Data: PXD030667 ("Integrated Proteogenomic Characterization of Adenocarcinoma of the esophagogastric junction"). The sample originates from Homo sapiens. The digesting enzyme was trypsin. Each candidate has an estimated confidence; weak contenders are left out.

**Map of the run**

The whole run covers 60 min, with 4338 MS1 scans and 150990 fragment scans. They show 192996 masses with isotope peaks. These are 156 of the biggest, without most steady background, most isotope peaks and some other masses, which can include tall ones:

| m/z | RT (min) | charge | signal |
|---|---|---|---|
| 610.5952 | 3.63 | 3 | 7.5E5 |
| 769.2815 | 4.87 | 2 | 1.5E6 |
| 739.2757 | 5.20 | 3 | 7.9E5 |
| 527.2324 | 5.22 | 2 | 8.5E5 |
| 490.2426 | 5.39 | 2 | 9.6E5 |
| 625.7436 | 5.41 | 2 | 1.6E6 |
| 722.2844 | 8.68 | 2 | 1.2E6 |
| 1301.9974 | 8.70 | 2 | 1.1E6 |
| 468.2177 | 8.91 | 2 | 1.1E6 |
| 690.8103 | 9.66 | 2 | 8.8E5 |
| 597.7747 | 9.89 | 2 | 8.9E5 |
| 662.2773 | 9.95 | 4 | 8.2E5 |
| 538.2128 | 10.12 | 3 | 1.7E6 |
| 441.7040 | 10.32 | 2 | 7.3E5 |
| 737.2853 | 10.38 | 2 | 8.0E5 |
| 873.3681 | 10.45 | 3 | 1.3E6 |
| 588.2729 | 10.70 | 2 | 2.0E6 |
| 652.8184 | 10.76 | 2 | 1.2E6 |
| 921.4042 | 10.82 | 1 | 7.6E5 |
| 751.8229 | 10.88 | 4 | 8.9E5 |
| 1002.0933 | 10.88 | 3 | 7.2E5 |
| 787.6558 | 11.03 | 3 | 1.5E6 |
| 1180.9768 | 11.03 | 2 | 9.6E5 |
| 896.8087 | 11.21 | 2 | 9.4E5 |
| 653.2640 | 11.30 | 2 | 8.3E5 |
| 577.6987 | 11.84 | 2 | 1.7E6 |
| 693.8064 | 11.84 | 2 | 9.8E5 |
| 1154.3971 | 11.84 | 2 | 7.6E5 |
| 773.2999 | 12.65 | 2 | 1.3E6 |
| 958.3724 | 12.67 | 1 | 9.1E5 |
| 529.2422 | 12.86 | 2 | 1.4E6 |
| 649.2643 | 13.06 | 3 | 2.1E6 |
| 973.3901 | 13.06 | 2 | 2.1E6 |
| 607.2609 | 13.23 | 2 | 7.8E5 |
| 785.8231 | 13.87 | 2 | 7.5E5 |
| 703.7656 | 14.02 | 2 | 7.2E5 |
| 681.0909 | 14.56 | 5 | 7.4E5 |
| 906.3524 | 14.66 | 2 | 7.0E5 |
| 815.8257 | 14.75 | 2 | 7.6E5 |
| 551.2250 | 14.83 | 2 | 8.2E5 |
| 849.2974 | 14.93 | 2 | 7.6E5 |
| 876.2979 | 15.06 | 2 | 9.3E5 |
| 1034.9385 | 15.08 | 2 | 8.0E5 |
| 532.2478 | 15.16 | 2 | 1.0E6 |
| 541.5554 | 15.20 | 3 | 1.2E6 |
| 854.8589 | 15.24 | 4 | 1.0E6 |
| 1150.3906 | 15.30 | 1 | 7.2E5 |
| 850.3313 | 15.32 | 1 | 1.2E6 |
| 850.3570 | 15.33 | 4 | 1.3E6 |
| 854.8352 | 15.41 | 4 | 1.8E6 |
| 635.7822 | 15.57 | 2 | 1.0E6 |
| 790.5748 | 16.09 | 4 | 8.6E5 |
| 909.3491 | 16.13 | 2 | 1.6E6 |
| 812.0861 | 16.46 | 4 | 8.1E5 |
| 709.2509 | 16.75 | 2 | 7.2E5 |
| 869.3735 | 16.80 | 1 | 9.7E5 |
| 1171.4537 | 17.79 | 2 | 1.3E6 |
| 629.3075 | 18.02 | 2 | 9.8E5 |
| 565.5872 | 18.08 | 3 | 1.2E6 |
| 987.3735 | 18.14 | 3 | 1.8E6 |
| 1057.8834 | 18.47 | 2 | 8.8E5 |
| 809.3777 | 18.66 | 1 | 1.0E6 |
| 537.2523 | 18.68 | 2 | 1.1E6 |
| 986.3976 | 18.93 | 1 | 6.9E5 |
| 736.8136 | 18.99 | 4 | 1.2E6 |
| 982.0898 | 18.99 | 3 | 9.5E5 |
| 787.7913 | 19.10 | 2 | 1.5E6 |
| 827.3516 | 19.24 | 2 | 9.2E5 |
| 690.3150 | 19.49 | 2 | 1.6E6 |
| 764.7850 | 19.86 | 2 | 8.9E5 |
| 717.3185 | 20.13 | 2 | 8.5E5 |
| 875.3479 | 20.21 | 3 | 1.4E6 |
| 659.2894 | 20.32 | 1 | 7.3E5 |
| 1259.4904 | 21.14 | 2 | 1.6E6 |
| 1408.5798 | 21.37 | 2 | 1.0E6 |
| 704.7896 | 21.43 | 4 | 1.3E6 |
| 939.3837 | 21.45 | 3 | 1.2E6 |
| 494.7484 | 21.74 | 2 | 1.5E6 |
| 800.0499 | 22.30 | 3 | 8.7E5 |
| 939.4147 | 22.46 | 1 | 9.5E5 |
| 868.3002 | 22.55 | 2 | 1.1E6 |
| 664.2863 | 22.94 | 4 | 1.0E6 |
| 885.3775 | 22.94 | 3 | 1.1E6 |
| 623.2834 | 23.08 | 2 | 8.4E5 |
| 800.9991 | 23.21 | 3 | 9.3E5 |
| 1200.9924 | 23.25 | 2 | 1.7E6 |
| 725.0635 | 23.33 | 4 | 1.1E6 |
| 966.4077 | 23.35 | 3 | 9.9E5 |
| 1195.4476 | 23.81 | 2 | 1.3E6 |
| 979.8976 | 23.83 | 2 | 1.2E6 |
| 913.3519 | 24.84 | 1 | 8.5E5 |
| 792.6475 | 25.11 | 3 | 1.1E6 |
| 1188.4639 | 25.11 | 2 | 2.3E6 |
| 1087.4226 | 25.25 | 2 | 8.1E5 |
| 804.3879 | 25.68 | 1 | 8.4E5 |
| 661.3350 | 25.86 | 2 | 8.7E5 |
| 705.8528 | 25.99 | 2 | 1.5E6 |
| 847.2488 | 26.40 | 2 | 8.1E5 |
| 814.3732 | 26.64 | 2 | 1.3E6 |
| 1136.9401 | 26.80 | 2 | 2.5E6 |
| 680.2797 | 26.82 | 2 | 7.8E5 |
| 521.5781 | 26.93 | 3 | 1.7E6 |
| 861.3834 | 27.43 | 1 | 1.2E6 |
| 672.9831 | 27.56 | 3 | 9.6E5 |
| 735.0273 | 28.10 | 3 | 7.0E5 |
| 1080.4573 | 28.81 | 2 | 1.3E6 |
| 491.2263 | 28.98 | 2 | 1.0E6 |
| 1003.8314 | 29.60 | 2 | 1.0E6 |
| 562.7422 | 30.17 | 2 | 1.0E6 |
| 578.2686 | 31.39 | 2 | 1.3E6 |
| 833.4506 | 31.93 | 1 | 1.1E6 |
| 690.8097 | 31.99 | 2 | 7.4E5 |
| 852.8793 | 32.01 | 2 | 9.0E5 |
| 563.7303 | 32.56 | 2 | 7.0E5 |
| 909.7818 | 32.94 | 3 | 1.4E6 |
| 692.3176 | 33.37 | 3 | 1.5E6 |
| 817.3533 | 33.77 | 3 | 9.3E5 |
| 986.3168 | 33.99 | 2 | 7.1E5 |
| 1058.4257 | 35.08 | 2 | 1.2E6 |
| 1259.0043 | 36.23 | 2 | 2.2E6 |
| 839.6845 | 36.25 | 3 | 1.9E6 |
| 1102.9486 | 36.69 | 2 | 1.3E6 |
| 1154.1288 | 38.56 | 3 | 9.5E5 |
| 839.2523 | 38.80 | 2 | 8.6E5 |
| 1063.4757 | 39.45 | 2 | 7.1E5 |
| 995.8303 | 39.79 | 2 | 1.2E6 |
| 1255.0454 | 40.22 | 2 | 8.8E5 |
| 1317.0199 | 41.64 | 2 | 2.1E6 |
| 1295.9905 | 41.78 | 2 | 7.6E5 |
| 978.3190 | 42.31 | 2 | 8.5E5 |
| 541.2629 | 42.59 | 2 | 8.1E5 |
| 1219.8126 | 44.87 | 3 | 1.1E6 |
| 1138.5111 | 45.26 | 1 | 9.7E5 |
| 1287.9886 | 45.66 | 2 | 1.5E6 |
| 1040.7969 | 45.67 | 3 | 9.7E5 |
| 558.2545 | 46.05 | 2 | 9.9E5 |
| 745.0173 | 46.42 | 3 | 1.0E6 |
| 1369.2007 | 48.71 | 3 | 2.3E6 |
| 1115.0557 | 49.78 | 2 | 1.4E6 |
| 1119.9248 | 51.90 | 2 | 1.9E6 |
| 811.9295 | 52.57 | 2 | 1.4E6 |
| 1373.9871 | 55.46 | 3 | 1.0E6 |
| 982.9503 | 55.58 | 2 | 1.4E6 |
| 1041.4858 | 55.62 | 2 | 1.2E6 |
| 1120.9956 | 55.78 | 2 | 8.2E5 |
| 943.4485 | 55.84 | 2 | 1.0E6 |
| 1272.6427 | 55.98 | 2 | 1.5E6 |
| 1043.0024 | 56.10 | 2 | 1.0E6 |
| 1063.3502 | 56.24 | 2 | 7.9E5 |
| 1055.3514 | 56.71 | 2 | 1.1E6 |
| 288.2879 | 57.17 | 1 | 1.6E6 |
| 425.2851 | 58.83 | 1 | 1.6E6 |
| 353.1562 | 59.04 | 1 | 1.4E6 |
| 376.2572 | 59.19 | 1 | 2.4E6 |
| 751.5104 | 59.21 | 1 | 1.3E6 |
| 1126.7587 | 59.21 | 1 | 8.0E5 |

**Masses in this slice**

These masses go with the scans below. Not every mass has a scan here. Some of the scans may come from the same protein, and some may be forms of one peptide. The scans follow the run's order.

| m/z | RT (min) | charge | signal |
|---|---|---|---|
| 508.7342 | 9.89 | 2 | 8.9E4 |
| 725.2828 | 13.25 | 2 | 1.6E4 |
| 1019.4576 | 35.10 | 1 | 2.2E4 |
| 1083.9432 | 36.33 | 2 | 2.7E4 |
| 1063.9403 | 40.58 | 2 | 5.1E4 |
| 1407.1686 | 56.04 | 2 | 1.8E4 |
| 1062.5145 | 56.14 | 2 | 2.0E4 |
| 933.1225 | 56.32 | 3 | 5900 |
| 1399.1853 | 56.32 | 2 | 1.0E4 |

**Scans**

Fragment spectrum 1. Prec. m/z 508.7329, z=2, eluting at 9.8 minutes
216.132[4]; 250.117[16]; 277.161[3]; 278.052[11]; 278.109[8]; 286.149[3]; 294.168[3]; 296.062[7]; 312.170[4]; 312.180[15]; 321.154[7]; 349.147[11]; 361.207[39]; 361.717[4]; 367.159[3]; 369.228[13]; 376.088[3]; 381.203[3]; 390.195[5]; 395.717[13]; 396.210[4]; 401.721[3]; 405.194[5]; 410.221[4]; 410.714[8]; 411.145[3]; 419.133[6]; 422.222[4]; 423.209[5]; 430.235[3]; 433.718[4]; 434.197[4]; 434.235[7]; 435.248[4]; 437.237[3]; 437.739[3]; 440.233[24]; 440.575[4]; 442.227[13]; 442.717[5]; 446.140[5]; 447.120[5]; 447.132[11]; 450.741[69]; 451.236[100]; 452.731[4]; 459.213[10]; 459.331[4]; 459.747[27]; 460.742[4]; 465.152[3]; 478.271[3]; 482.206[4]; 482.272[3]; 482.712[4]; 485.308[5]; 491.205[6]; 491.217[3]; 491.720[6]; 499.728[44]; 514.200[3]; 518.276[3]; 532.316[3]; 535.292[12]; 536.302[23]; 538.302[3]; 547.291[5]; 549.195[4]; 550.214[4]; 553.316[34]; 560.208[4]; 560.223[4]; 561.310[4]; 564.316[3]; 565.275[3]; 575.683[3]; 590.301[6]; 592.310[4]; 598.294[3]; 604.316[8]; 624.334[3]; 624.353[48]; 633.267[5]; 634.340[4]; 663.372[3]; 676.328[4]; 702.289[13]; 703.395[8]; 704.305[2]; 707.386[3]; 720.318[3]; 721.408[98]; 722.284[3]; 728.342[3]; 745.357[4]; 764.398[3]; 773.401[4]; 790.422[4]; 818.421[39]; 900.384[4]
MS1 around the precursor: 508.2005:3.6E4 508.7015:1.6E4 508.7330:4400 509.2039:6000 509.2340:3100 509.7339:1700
Identified fragments: 721.408 [y6]; 624.353 [y5]; 499.728 [precursor-H2O++]; 361.207 [y6++]; 553.316 [y4]; 459.747 [precursor-H3PO4++]; 440.233 [y3]; 312.180 [y2]; 395.717 [y7-H3PO4++]; 278.052 [b2-H2O]; 296.062 [b2]; 447.120 [b4-NH3]; 547.291 [int. PALQH]; 446.140 [b4-H2O]; 423.209 [y3-NH3]; 790.422 [y7-H3PO4]; 560.208 [b5-NH3]; 422.222 [y3-H2O]; 277.161 [y4++]; 376.088 [b3-NH3]
First choice: QS(ph)PALQHR, 99%
From: Membrane-associated guanylate kinase, WW and PDZ domain-containing protein 3 (MAGI3, Q5TCQ9)

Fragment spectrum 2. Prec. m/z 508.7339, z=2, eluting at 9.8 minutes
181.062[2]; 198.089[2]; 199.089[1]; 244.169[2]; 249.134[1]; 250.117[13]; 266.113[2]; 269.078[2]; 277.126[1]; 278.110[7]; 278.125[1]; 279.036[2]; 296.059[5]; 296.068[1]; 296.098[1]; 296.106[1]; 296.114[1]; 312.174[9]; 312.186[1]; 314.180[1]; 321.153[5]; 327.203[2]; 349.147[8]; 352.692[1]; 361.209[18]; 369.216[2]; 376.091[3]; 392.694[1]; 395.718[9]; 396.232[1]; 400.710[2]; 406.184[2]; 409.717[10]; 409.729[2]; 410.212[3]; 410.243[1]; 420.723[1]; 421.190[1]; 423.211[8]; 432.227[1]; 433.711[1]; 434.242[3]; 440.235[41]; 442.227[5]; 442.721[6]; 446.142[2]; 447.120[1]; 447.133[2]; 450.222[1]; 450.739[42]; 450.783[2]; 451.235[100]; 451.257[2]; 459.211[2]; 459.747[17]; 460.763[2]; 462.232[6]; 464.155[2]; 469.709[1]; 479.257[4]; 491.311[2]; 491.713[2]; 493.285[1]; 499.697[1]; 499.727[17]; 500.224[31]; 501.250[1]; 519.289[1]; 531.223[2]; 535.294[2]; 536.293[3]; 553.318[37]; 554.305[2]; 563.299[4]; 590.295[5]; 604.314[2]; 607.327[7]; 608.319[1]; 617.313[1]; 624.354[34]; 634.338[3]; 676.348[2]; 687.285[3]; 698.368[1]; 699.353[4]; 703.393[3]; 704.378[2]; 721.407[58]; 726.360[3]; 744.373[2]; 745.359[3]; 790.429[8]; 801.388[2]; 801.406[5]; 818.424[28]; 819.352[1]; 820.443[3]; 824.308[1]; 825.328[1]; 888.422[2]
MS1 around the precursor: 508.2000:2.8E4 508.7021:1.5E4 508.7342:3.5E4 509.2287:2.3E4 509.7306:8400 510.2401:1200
The same precursor as scan 1 and at about the same time. Shared peaks include that scan's b2, y2, y3, y4, y5, y6 and y6++.
Identified fragments: 721.407 [y6]; 440.235 [y3]; 553.318 [y4]; 624.354 [y5]; 500.224 [precursor-NH3++]; 361.209 [y6++]; 459.747 [precursor-H3PO4++]; 499.727 [precursor-H2O++]; 395.718 [y7-H3PO4++]; 312.174 [y2]; 423.211 [y3-NH3]; 790.429 [y7-H3PO4]; 607.327 [b6-H3PO4]; 479.257 [b5-H3PO4]; 536.293 [y4-NH3]; 687.285 [b6-H2O]; 376.091 [b3-NH3]; 744.373 [b7-H3PO4]; 198.089 [b2-H3PO4]; 464.155 [b4]; 279.036 [b2-NH3]; 446.142 [b4-H2O]; 704.378 [y6-NH3]; 447.133 [b4-NH3]; 888.422 [y7]; 352.692 [y6-NH3++]; 825.328 [b7-NH3]; 296.068 [b2]
First choice: QS(ph)PALQHR, 99%
From: Membrane-associated guanylate kinase, WW and PDZ domain-containing protein 3 (MAGI3, Q5TCQ9)

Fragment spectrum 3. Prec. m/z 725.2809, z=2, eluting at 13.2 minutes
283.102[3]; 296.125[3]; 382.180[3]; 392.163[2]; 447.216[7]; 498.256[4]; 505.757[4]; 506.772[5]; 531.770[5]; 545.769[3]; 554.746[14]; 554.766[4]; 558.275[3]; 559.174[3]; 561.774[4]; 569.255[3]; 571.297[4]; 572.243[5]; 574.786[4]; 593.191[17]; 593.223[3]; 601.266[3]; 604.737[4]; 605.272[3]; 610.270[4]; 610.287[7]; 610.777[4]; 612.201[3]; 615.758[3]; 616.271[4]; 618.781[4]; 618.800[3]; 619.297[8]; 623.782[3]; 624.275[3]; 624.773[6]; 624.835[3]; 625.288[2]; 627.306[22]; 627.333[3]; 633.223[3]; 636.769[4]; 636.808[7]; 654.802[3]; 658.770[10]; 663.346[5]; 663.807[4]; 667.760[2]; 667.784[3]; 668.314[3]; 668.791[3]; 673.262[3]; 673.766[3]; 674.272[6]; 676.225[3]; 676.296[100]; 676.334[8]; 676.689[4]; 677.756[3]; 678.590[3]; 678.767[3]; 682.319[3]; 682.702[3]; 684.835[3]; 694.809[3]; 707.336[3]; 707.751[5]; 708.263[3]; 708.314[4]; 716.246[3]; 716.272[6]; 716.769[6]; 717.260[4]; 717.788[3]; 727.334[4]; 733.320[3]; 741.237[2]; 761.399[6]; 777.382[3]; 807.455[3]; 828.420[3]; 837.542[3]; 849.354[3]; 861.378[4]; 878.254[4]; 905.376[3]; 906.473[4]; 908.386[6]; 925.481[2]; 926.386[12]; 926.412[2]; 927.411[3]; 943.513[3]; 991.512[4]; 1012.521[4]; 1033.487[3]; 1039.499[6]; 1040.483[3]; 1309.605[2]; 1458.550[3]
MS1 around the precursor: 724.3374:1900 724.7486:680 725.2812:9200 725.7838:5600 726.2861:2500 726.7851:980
Identified fragments: 676.296 [precursor-H3PO4++]; 593.191 [b5-H2O]; 554.746 [y10-H3PO4++]; 926.386 [y8]; 658.770 [y11-H2O++]; 610.287 [b6-H3PO4]; 447.216 [y4]; 716.769 [precursor-NH3++]; 1039.499 [y9]; 716.272 [precursor-H2O++]; 908.386 [y8-H2O]; 618.781 [y11-H3PO4++]; 708.263 [b6]; 905.376 [b8-H3PO4]; 828.420 [y8-H3PO4]; 667.784 [y11++]
First choice: DQS(ph)LSPS(ph)KGENK, 75%; or DQS(ph)LS(ph)PSKGENK, 20%
From: Membrane-associated guanylate kinase, WW and PDZ domain-containing protein 3 (MAGI3, Q5TCQ9)

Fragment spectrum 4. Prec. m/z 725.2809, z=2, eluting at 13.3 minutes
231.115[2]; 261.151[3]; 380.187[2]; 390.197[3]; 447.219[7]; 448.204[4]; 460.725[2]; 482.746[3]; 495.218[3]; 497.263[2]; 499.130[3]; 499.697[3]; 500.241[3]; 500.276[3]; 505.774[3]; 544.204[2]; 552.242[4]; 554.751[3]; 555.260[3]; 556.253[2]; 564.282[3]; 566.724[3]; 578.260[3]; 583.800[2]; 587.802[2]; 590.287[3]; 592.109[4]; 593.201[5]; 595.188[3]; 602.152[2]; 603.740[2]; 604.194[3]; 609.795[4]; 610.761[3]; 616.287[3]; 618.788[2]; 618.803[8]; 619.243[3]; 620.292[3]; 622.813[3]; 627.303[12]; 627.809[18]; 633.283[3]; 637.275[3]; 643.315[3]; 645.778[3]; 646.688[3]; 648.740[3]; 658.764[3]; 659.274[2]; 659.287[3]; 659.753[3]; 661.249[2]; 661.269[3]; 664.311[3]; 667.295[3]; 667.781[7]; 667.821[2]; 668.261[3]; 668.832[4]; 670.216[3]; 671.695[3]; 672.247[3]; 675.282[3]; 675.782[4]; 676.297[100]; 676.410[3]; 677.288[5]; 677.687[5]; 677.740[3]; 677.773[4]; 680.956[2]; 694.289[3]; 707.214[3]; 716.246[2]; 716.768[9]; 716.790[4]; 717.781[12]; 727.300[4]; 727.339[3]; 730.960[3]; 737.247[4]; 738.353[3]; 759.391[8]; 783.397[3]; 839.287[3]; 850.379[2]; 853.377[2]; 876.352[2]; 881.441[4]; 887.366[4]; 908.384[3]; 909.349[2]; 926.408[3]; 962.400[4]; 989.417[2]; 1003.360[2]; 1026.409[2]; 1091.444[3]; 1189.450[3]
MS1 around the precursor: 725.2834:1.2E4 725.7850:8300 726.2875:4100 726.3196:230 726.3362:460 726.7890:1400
Identified fragments: 676.297 [precursor-H3PO4++]; 716.768 [precursor-NH3++]; 759.391 [y7]; 447.219 [y4]; 667.781 [y11++]; 593.201 [b5-H3PO4]; 962.400 [b9-H3PO4]; 554.751 [y10-H3PO4++]; 390.197 [y3]; 658.764 [y11-H2O++]; 926.408 [y8]; 1189.450 [y10-NH3]; 908.384 [y8-H2O]; 1091.444 [b10-H3PO4]; 261.151 [y2]; 618.788 [y11-H3PO4++]; 603.740 [y10++]; 1003.360 [b8]
First choice: DQS(ph)LS(ph)PSKGENK, 95%
From: Membrane-associated guanylate kinase, WW and PDZ domain-containing protein 3 (MAGI3, Q5TCQ9)

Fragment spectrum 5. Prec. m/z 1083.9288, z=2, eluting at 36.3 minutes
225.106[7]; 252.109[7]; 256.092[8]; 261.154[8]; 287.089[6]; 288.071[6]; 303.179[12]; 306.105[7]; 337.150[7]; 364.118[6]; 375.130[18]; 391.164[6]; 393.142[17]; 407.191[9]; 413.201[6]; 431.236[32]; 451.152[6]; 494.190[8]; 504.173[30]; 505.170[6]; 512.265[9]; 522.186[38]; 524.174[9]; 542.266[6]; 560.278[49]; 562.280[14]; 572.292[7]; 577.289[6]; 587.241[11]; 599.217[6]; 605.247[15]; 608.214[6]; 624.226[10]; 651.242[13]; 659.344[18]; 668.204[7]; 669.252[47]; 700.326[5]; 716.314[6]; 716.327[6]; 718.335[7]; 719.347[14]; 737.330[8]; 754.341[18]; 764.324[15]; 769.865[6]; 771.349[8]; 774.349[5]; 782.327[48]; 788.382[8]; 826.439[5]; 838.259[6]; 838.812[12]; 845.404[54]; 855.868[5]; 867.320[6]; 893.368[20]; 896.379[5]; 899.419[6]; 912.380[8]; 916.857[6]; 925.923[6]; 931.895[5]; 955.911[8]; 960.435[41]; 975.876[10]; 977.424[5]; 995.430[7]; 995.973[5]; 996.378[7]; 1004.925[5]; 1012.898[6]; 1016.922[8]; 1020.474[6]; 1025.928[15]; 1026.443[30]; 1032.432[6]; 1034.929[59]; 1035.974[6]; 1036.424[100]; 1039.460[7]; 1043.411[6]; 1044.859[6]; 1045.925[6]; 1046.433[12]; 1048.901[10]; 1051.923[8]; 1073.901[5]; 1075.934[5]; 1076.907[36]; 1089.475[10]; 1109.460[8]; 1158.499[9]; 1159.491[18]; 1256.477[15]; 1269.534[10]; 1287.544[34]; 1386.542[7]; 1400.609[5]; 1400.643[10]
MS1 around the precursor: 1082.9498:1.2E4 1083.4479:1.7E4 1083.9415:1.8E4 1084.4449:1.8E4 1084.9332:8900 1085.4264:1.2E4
Identified fragments: 1034.929 [precursor-H3PO4++]; 845.404 [y7]; 560.278 [y4]; 782.327 [b7]; 669.252 [b6]; 960.435 [y8]; 522.186 [b5]; 1287.544 [y11-H3PO4]; 431.236 [y3]; 504.173 [b5-H2O]; 893.368 [b8-H2O]; 659.344 [y5]; 754.341 [a7]; 375.130 [b4-H2O]; 393.142 [b4]; 764.324 [b7-H2O]; 1256.477 [y10]; 651.242 [b6-H2O]; 303.179 [y2]; 1400.643 [y12-H3PO4]; 1089.475 [y9]; 1158.499 [y10-H3PO4]; 1051.923 [precursor-CH4SO++]; 788.382 [y6]; 955.911 [y16-H3PO4++]; 771.349 [y6-NH3]; 494.190 [a5]; 718.335 [b7-CH4SO]; 996.378 [y16-NH3++]; 364.118 [int. M(ox)SE]; 542.266 [y4-H2O]; 774.349 [y13-H3PO4++]
First choice: ASM(ox)SEFLES(ph)EDGEVEQQR, 99%
From: Polycomb protein SUZ12 (SUZ12, Q15022)

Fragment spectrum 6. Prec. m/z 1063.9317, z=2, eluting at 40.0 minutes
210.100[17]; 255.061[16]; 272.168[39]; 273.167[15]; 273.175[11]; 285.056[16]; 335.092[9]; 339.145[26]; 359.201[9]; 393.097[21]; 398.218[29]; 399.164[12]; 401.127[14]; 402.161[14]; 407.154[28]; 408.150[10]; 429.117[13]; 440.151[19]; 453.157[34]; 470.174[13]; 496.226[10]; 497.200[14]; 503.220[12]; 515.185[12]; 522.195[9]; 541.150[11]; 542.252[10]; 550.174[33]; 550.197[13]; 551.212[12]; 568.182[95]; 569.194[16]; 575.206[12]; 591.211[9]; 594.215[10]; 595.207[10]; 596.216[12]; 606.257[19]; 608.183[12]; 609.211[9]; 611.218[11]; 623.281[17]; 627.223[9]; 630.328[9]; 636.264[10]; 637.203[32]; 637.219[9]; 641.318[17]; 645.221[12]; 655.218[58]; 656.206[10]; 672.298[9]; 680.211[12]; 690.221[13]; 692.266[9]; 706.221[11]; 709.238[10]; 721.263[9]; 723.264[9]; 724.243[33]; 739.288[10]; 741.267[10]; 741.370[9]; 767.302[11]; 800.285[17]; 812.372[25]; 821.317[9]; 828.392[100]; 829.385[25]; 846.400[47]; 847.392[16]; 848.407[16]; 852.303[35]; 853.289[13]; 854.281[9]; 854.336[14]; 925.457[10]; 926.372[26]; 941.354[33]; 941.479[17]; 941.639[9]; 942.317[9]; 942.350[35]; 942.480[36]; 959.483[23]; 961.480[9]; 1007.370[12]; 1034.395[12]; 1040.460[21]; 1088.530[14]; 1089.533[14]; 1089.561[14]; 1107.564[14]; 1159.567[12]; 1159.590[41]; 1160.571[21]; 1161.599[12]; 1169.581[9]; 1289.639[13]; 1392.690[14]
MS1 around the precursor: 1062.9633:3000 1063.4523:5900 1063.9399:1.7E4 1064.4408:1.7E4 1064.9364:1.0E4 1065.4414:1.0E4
Identified fragments: 828.392 [y8-H3PO4]; 568.182 [b5]; 655.218 [b6]; 846.400 [y16-H3PO4++]; 1159.590 [y11-H3PO4]; 272.168 [y2]; 852.303 [b8-H2O]; 453.157 [b4]; 550.174 [b5-H2O]; 724.243 [b7-H2O]; 941.354 [b9]; 637.203 [b6-H2O]; 398.218 [y4-H3PO4]; 926.372 [y8]; 941.479 [y9-H3PO4]; 1089.533 [y10-H3PO4 isotope]; 1088.530 [y10-H3PO4]; 853.289 [b8-NH3]; 741.370 [y7-H3PO4]; 627.223 [a6]; 721.263 [y6-NH3]; 821.317 [y7-H2O]
First choice: (pyro)-QPEDDSSQAFISTQNGS(ph)PR, 95%
From: Membrane-associated guanylate kinase, WW and PDZ domain-containing protein 3 (MAGI3, Q5TCQ9)

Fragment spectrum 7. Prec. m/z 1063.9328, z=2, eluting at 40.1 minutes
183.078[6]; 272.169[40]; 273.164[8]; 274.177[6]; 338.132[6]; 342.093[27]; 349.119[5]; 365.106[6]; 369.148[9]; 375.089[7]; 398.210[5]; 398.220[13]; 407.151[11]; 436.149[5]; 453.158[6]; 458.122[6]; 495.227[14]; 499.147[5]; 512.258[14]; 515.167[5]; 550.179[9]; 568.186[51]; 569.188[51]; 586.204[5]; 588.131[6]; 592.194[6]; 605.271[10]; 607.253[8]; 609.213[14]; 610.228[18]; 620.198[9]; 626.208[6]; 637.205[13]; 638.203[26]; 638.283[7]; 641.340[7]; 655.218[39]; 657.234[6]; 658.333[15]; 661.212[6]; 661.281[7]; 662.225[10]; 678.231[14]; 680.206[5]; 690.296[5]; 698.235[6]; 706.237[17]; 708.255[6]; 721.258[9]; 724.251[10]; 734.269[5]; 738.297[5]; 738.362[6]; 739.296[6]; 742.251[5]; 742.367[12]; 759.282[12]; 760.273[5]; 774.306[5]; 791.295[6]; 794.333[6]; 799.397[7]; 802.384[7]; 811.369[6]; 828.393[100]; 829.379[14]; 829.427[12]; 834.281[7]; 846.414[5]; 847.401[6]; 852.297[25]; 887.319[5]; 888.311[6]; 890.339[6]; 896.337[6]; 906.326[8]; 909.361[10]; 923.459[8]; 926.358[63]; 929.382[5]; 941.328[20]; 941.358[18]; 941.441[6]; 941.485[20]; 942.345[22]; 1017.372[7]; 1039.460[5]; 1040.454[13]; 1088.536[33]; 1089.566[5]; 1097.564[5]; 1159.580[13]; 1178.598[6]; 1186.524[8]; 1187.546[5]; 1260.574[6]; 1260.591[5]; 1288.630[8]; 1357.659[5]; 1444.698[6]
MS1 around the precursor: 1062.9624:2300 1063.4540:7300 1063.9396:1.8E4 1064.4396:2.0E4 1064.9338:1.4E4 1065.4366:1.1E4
Same precursor as scan 6 and at about the same time. Shared peaks include that scan's b4, b5, b6, b9, y2 and y8.
Identified fragments: 828.393 [y8-H3PO4]; 926.358 [y8]; 568.186 [b5]; 272.169 [y2]; 655.218 [b6]; 1088.536 [y10-H3PO4]; 638.203 [b6-NH3]; 852.297 [b8-H2O]; 941.485 [y9-H3PO4]; 610.228 [y5]; 941.358 [b9]; 512.258 [y5-H3PO4]; 637.205 [b6-H2O]; 1159.580 [y11-H3PO4]; 724.251 [b7-H2O]; 909.361 [y8-NH3]; 721.258 [y6-NH3]; 550.179 [b5-H2O]; 1186.524 [y10]; 453.158 [b4]; 338.132 [b3]; 1039.460 [y9]; 742.251 [b7]; 398.210 [y4-H3PO4]; 738.297 [y6]
First choice: (pyro)-QPEDDSSQAFISTQNGS(ph)PR, 99%
From: Membrane-associated guanylate kinase, WW and PDZ domain-containing protein 3 (MAGI3, Q5TCQ9)

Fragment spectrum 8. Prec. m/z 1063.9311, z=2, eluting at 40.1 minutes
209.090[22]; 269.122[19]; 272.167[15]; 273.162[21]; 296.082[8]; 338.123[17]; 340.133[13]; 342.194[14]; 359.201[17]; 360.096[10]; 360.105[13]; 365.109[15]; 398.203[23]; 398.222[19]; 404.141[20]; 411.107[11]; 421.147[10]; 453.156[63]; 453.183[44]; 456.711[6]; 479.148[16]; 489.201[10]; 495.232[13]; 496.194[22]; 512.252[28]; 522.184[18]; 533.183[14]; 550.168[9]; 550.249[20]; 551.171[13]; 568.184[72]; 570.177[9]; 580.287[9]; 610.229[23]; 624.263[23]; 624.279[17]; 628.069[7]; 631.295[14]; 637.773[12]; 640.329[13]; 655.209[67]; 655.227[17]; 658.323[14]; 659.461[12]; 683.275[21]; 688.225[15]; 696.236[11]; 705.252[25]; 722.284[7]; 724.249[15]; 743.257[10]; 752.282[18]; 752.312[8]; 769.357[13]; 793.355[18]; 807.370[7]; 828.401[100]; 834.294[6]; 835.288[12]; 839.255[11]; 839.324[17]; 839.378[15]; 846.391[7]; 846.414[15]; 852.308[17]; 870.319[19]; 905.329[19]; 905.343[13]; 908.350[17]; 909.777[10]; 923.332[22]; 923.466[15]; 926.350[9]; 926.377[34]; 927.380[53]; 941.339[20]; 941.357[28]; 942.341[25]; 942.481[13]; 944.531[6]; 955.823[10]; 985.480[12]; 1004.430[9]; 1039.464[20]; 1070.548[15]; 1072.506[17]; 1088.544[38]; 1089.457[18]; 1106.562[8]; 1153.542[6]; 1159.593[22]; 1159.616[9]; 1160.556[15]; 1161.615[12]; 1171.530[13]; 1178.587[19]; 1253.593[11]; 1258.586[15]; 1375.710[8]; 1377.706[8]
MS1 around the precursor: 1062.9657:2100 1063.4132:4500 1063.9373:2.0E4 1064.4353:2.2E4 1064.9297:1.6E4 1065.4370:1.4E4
Same precursor as scan 6 and at about the same time. Shared peaks include that scan's b4, b5, b6, b9, y2 and y8.
Identified fragments: 828.401 [y8-H3PO4]; 568.184 [b5]; 453.156 [b4]; 1088.544 [y10-H3PO4]; 926.377 [y8]; 512.252 [y5-H3PO4]; 941.357 [b9]; 610.229 [y5]; 209.090 [b2]; 923.332 [b9-H2O]; 1159.593 [y11-H3PO4]; 496.194 [y4]; 1039.464 [y9]; 398.222 [y4-H3PO4]; 870.319 [b8]; 852.308 [b8-H2O]; 655.227 [b6]; 908.350 [y8-H2O]; 724.249 [b7-H2O]; 272.167 [y2]; 551.171 [b5-NH3]; 360.105 [int. EDD]; 550.168 [b5-H2O]; 580.287 [y11-H3PO4++]; 846.391 [y16-H3PO4++]
First choice: (pyro)-QPEDDSSQAFISTQNGS(ph)PR, 98%
From: Membrane-associated guanylate kinase, WW and PDZ domain-containing protein 3 (MAGI3, Q5TCQ9)

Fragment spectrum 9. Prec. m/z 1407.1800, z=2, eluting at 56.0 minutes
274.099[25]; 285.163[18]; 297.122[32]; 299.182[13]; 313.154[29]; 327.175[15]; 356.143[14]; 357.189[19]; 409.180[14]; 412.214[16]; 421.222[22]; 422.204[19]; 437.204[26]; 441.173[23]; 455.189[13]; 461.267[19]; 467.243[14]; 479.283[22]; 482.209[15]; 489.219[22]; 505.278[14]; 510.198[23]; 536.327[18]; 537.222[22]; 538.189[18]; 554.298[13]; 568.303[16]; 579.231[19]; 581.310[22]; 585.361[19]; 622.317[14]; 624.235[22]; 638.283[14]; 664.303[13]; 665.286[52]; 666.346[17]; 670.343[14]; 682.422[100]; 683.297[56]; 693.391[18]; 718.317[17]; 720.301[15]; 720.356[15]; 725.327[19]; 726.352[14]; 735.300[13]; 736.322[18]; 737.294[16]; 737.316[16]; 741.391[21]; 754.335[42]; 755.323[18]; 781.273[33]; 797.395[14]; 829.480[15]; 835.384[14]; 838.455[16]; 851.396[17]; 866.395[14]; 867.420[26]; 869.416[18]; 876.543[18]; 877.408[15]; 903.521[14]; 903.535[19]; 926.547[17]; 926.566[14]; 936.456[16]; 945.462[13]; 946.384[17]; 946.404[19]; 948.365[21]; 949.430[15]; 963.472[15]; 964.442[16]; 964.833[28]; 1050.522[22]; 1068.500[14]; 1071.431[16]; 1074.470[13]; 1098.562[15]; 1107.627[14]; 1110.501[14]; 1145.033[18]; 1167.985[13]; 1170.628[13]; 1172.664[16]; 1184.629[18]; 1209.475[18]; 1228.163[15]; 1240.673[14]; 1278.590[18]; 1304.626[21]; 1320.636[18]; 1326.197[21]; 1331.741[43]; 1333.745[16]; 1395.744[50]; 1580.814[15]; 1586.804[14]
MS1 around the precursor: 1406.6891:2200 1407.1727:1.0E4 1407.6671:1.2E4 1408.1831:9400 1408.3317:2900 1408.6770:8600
Identified fragments: 682.422 [y6]; 683.297 [b7-H3PO4]; 1395.744 [y12]; 1331.741 [y12-CH4SO]; 754.335 [b8-H3PO4]; 781.273 [b7]; 297.122 [b3-H2O]; 867.420 [b9-H3PO4]; 441.173 [b5-H3PO4]; 948.365 [b9-NH3]; 585.361 [y5]; 1320.636 [b13-H3PO4]; 926.547 [y8]; 829.480 [y7]; 1110.501 [b11-H3PO4]; 1170.628 [y10]
First choice: ENAGS(ph)LEAINEPIPQPM(ox)PFPPSIIR, 90%
From: Membrane-associated guanylate kinase, WW and PDZ domain-containing protein 3 (MAGI3, Q5TCQ9)

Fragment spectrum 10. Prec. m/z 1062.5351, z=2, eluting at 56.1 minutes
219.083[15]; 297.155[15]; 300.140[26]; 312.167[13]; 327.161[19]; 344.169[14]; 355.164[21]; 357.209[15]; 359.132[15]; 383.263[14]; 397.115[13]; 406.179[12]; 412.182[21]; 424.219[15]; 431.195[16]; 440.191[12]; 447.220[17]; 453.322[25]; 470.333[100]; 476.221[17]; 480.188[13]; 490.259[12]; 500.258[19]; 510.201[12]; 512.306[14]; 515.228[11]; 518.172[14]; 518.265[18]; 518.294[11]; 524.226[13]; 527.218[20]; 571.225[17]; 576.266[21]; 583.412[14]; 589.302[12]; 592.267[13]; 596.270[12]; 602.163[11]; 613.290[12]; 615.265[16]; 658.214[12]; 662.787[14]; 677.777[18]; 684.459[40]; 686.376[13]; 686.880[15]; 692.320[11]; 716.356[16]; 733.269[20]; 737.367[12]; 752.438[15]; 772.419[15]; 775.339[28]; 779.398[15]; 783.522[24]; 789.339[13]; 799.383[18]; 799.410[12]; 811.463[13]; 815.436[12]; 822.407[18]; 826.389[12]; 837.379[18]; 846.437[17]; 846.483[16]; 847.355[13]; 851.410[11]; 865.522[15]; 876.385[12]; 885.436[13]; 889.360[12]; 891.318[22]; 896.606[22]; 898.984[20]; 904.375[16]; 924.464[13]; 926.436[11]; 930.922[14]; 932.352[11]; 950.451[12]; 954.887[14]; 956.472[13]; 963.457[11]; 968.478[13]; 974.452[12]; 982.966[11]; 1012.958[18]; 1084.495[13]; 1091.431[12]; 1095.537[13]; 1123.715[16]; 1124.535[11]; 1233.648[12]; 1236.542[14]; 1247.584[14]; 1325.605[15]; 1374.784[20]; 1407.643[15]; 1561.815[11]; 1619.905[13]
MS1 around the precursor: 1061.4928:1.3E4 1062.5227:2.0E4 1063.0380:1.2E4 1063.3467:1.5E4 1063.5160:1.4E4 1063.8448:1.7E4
Identified fragments: 470.333 [y4]; 684.459 [y6]; 300.140 [b3-H2O]; 783.522 [y7]; 896.606 [y8]; 476.221 [b5]; 904.375 [b10-H3PO4]; 772.419 [y14-H2O++]; 583.412 [y5]; 1561.815 [y14]
First choice: VSMASSGSS(ph)QPELVTIPLIK, 55%; or VSMASSGS(ph)SQPELVTIPLIK, 30%
From: Membrane-associated guanylate kinase, WW and PDZ domain-containing protein 3 (MAGI3, Q5TCQ9)

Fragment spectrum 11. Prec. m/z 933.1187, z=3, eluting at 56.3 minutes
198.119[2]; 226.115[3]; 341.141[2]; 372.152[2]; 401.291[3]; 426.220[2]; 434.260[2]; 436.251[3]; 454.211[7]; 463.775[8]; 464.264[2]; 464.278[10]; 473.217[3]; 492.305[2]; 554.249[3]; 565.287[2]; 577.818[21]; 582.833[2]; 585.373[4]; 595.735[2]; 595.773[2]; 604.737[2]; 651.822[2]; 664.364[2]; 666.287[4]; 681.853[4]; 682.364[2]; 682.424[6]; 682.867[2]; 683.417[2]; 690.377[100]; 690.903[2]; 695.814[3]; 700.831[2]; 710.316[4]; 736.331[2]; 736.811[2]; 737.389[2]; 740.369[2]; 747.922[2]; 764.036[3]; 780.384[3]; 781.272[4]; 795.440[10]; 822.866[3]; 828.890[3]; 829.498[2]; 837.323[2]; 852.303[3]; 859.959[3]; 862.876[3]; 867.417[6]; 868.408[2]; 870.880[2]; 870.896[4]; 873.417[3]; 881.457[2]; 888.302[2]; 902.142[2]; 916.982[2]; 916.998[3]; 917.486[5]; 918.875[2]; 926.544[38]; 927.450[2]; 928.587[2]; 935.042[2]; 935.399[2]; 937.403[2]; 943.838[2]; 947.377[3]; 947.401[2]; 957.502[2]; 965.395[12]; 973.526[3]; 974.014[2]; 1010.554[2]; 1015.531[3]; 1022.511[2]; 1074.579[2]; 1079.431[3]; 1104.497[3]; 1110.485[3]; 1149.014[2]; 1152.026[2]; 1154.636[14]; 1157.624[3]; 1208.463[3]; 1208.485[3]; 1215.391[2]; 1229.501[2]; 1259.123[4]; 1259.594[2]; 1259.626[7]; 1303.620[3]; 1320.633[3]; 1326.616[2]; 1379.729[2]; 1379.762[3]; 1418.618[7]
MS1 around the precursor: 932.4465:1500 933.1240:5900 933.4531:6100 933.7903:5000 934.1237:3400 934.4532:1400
Against scan 9, this peptide measures about 16.01 Da lighter. The peaks in common include that scan's b7, y5, y6, y7 and y8. Moved by the same mass: that scan's y10 to 1154.636, y12 to 1379.762.
Identified fragments: 690.377 [y12++]; 926.544 [y8]; 577.818 [y10++]; 1154.636 [y10]; 965.395 [b9]; 795.440 [y14++]; 463.775 [y8++]; 454.211 [int. PQPM]; 1418.618 [b13]; 682.424 [y6]; 867.417 [b9-H3PO4]; 781.272 [b7]; 585.373 [y5]; 681.853 [y12-NH3++]; 1208.485 [b11]; 473.217 [int. PMPF]; 1379.762 [y12]; 973.526 [y17++]; 401.291 [y3]; 436.251 [int. PIPQ]; 947.377 [b9-H2O]; 859.959 [y15++]; 1079.431 [b10]; 1110.485 [b11-H3PO4]; 554.249 [b6-H3PO4]; 852.303 [b8]; 1320.633 [b13-H3PO4]; 916.998 [y16++]; 927.450 [precursor-NH3+++]; 829.498 [y7]; 372.152 [b4]; 937.403 [a9]
First choice: ENAGS(ph)LEAINEPIPQPMPFPPSIIR, 99%
From: Membrane-associated guanylate kinase, WW and PDZ domain-containing protein 3 (MAGI3, Q5TCQ9)

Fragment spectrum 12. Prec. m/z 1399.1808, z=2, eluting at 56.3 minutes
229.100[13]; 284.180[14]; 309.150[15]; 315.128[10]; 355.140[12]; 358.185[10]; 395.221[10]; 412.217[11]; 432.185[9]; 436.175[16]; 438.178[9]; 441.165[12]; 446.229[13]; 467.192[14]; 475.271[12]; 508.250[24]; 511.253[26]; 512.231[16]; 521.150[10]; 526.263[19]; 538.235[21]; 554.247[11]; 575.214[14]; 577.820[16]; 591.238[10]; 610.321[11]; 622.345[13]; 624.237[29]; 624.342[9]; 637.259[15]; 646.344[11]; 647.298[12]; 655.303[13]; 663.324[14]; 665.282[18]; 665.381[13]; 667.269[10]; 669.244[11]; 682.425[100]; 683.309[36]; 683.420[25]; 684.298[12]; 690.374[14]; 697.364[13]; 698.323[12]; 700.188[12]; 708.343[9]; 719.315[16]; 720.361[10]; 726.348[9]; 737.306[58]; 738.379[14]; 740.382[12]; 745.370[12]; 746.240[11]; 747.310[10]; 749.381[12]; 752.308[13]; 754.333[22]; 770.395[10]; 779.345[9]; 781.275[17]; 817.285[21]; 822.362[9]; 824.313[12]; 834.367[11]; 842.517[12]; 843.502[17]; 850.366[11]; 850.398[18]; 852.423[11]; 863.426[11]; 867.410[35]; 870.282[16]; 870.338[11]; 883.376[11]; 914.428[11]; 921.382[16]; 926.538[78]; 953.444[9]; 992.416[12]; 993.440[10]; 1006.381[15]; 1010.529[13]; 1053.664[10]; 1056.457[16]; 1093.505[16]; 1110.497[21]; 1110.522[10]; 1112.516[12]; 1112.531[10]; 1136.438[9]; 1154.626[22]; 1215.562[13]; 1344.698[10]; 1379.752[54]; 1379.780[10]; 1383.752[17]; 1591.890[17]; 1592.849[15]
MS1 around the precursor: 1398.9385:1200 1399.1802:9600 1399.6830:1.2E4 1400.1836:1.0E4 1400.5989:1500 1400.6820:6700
The same neutral mass as scan 11, at another charge and at about the same time. The peaks in common include scan 11's b7, y6, y8, y10, y12 and y12++.
Identified fragments: 682.425 [y6]; 926.538 [y8]; 1379.752 [y12]; 683.309 [b7-H3PO4]; 867.410 [b9-H3PO4]; 1154.626 [y10]; 754.333 [b8-H3PO4]; 1110.497 [b11-H3PO4]; 526.263 [int. PFPPS]; 781.275 [b7]; 690.374 [y12++]; 441.165 [b5-H3PO4]; 554.247 [b6-H3PO4]; 315.128 [b3]
First choice: ENAGS(ph)LEAINEPIPQPMPFPPSIIR, 90%
From: Membrane-associated guanylate kinase, WW and PDZ domain-containing protein 3 (MAGI3, Q5TCQ9)

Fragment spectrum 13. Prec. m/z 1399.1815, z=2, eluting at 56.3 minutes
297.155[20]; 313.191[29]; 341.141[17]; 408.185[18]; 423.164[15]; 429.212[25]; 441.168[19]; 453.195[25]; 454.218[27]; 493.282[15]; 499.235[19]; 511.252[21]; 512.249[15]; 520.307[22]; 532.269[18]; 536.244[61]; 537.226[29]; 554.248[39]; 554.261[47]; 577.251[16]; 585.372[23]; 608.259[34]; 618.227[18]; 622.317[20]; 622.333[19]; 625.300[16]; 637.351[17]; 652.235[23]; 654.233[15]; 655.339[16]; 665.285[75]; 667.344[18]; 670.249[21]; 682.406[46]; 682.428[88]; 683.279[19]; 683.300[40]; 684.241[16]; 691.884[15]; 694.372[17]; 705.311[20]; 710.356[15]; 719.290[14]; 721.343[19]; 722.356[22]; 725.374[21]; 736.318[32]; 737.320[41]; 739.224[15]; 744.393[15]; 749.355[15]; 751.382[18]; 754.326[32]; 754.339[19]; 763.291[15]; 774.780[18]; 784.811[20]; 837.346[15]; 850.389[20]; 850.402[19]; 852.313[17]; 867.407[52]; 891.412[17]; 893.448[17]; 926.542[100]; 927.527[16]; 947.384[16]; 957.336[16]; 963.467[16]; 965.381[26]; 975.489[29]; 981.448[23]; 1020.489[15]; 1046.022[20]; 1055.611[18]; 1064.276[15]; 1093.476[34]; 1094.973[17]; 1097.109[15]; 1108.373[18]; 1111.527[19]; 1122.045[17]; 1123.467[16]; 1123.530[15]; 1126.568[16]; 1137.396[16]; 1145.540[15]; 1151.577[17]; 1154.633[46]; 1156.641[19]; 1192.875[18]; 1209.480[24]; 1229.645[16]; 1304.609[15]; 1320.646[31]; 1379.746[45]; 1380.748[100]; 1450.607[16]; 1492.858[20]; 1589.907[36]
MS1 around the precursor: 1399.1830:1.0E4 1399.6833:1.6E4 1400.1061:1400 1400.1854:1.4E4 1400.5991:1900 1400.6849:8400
The same precursor as scan 12 and at about the same time. The peaks in common include that scan's y6, y8, y10 and y12.
Identified fragments: 926.542 [y8]; 682.428 [y6]; 867.407 [b9-H3PO4]; 554.261 [b6-H3PO4]; 1154.633 [y10]; 1379.746 [y12]; 683.300 [b7-H3PO4]; 1589.907 [y14]; 1320.646 [b13-H3PO4]; 965.381 [b9]; 429.212 [int. FPPS]; 652.235 [b6]; 585.372 [y5]; 981.448 [b10-H3PO4]; 1492.858 [y13]; 754.339 [b8-H3PO4]; 441.168 [b5-H3PO4]; 852.313 [b8]; 947.384 [b9-H2O]
First choice: ENAGS(ph)LEAINEPIPQPMPFPPSIIR, 99%
From: Membrane-associated guanylate kinase, WW and PDZ domain-containing protein 3 (MAGI3, Q5TCQ9)

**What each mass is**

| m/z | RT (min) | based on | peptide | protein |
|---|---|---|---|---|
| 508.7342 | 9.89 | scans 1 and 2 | QS(ph)PALQHR | MAGI3 |
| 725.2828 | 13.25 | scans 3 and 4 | DQS(ph)LS(ph)PSKGENK | MAGI3 |
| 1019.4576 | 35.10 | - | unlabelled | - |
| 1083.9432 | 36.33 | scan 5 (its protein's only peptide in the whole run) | ASM(ox)SEFLES(ph)EDGEVEQQR | SUZ12 (rests on one peptide) |
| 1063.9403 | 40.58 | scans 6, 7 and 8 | (pyro)-QPEDDSSQAFISTQNGS(ph)PR | MAGI3 |
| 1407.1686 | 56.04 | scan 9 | ENAGS(ph)LEAINEPIPQPM(ox)PFPPSIIR | MAGI3 |
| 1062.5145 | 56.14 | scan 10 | VSMASSGSS(ph)QPELVTIPLIK (site uncertain) | MAGI3 |
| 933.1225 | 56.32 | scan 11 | ENAGS(ph)LEAINEPIPQPMPFPPSIIR | MAGI3 |
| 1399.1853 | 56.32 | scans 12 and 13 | ENAGS(ph)LEAINEPIPQPMPFPPSIIR | MAGI3 |

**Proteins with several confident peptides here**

- Scans 1, 2, 3, 4, 6, 7, 8, 9, 10, 11, 12 and 13: 5 peptides of Membrane-associated guanylate kinase, WW and PDZ domain-containing protein 3 (MAGI3, Q5TCQ9). These scans cover residues 564-583, 672-696, 816-834, 952-959 and 1253-1264 of its 1481 residues.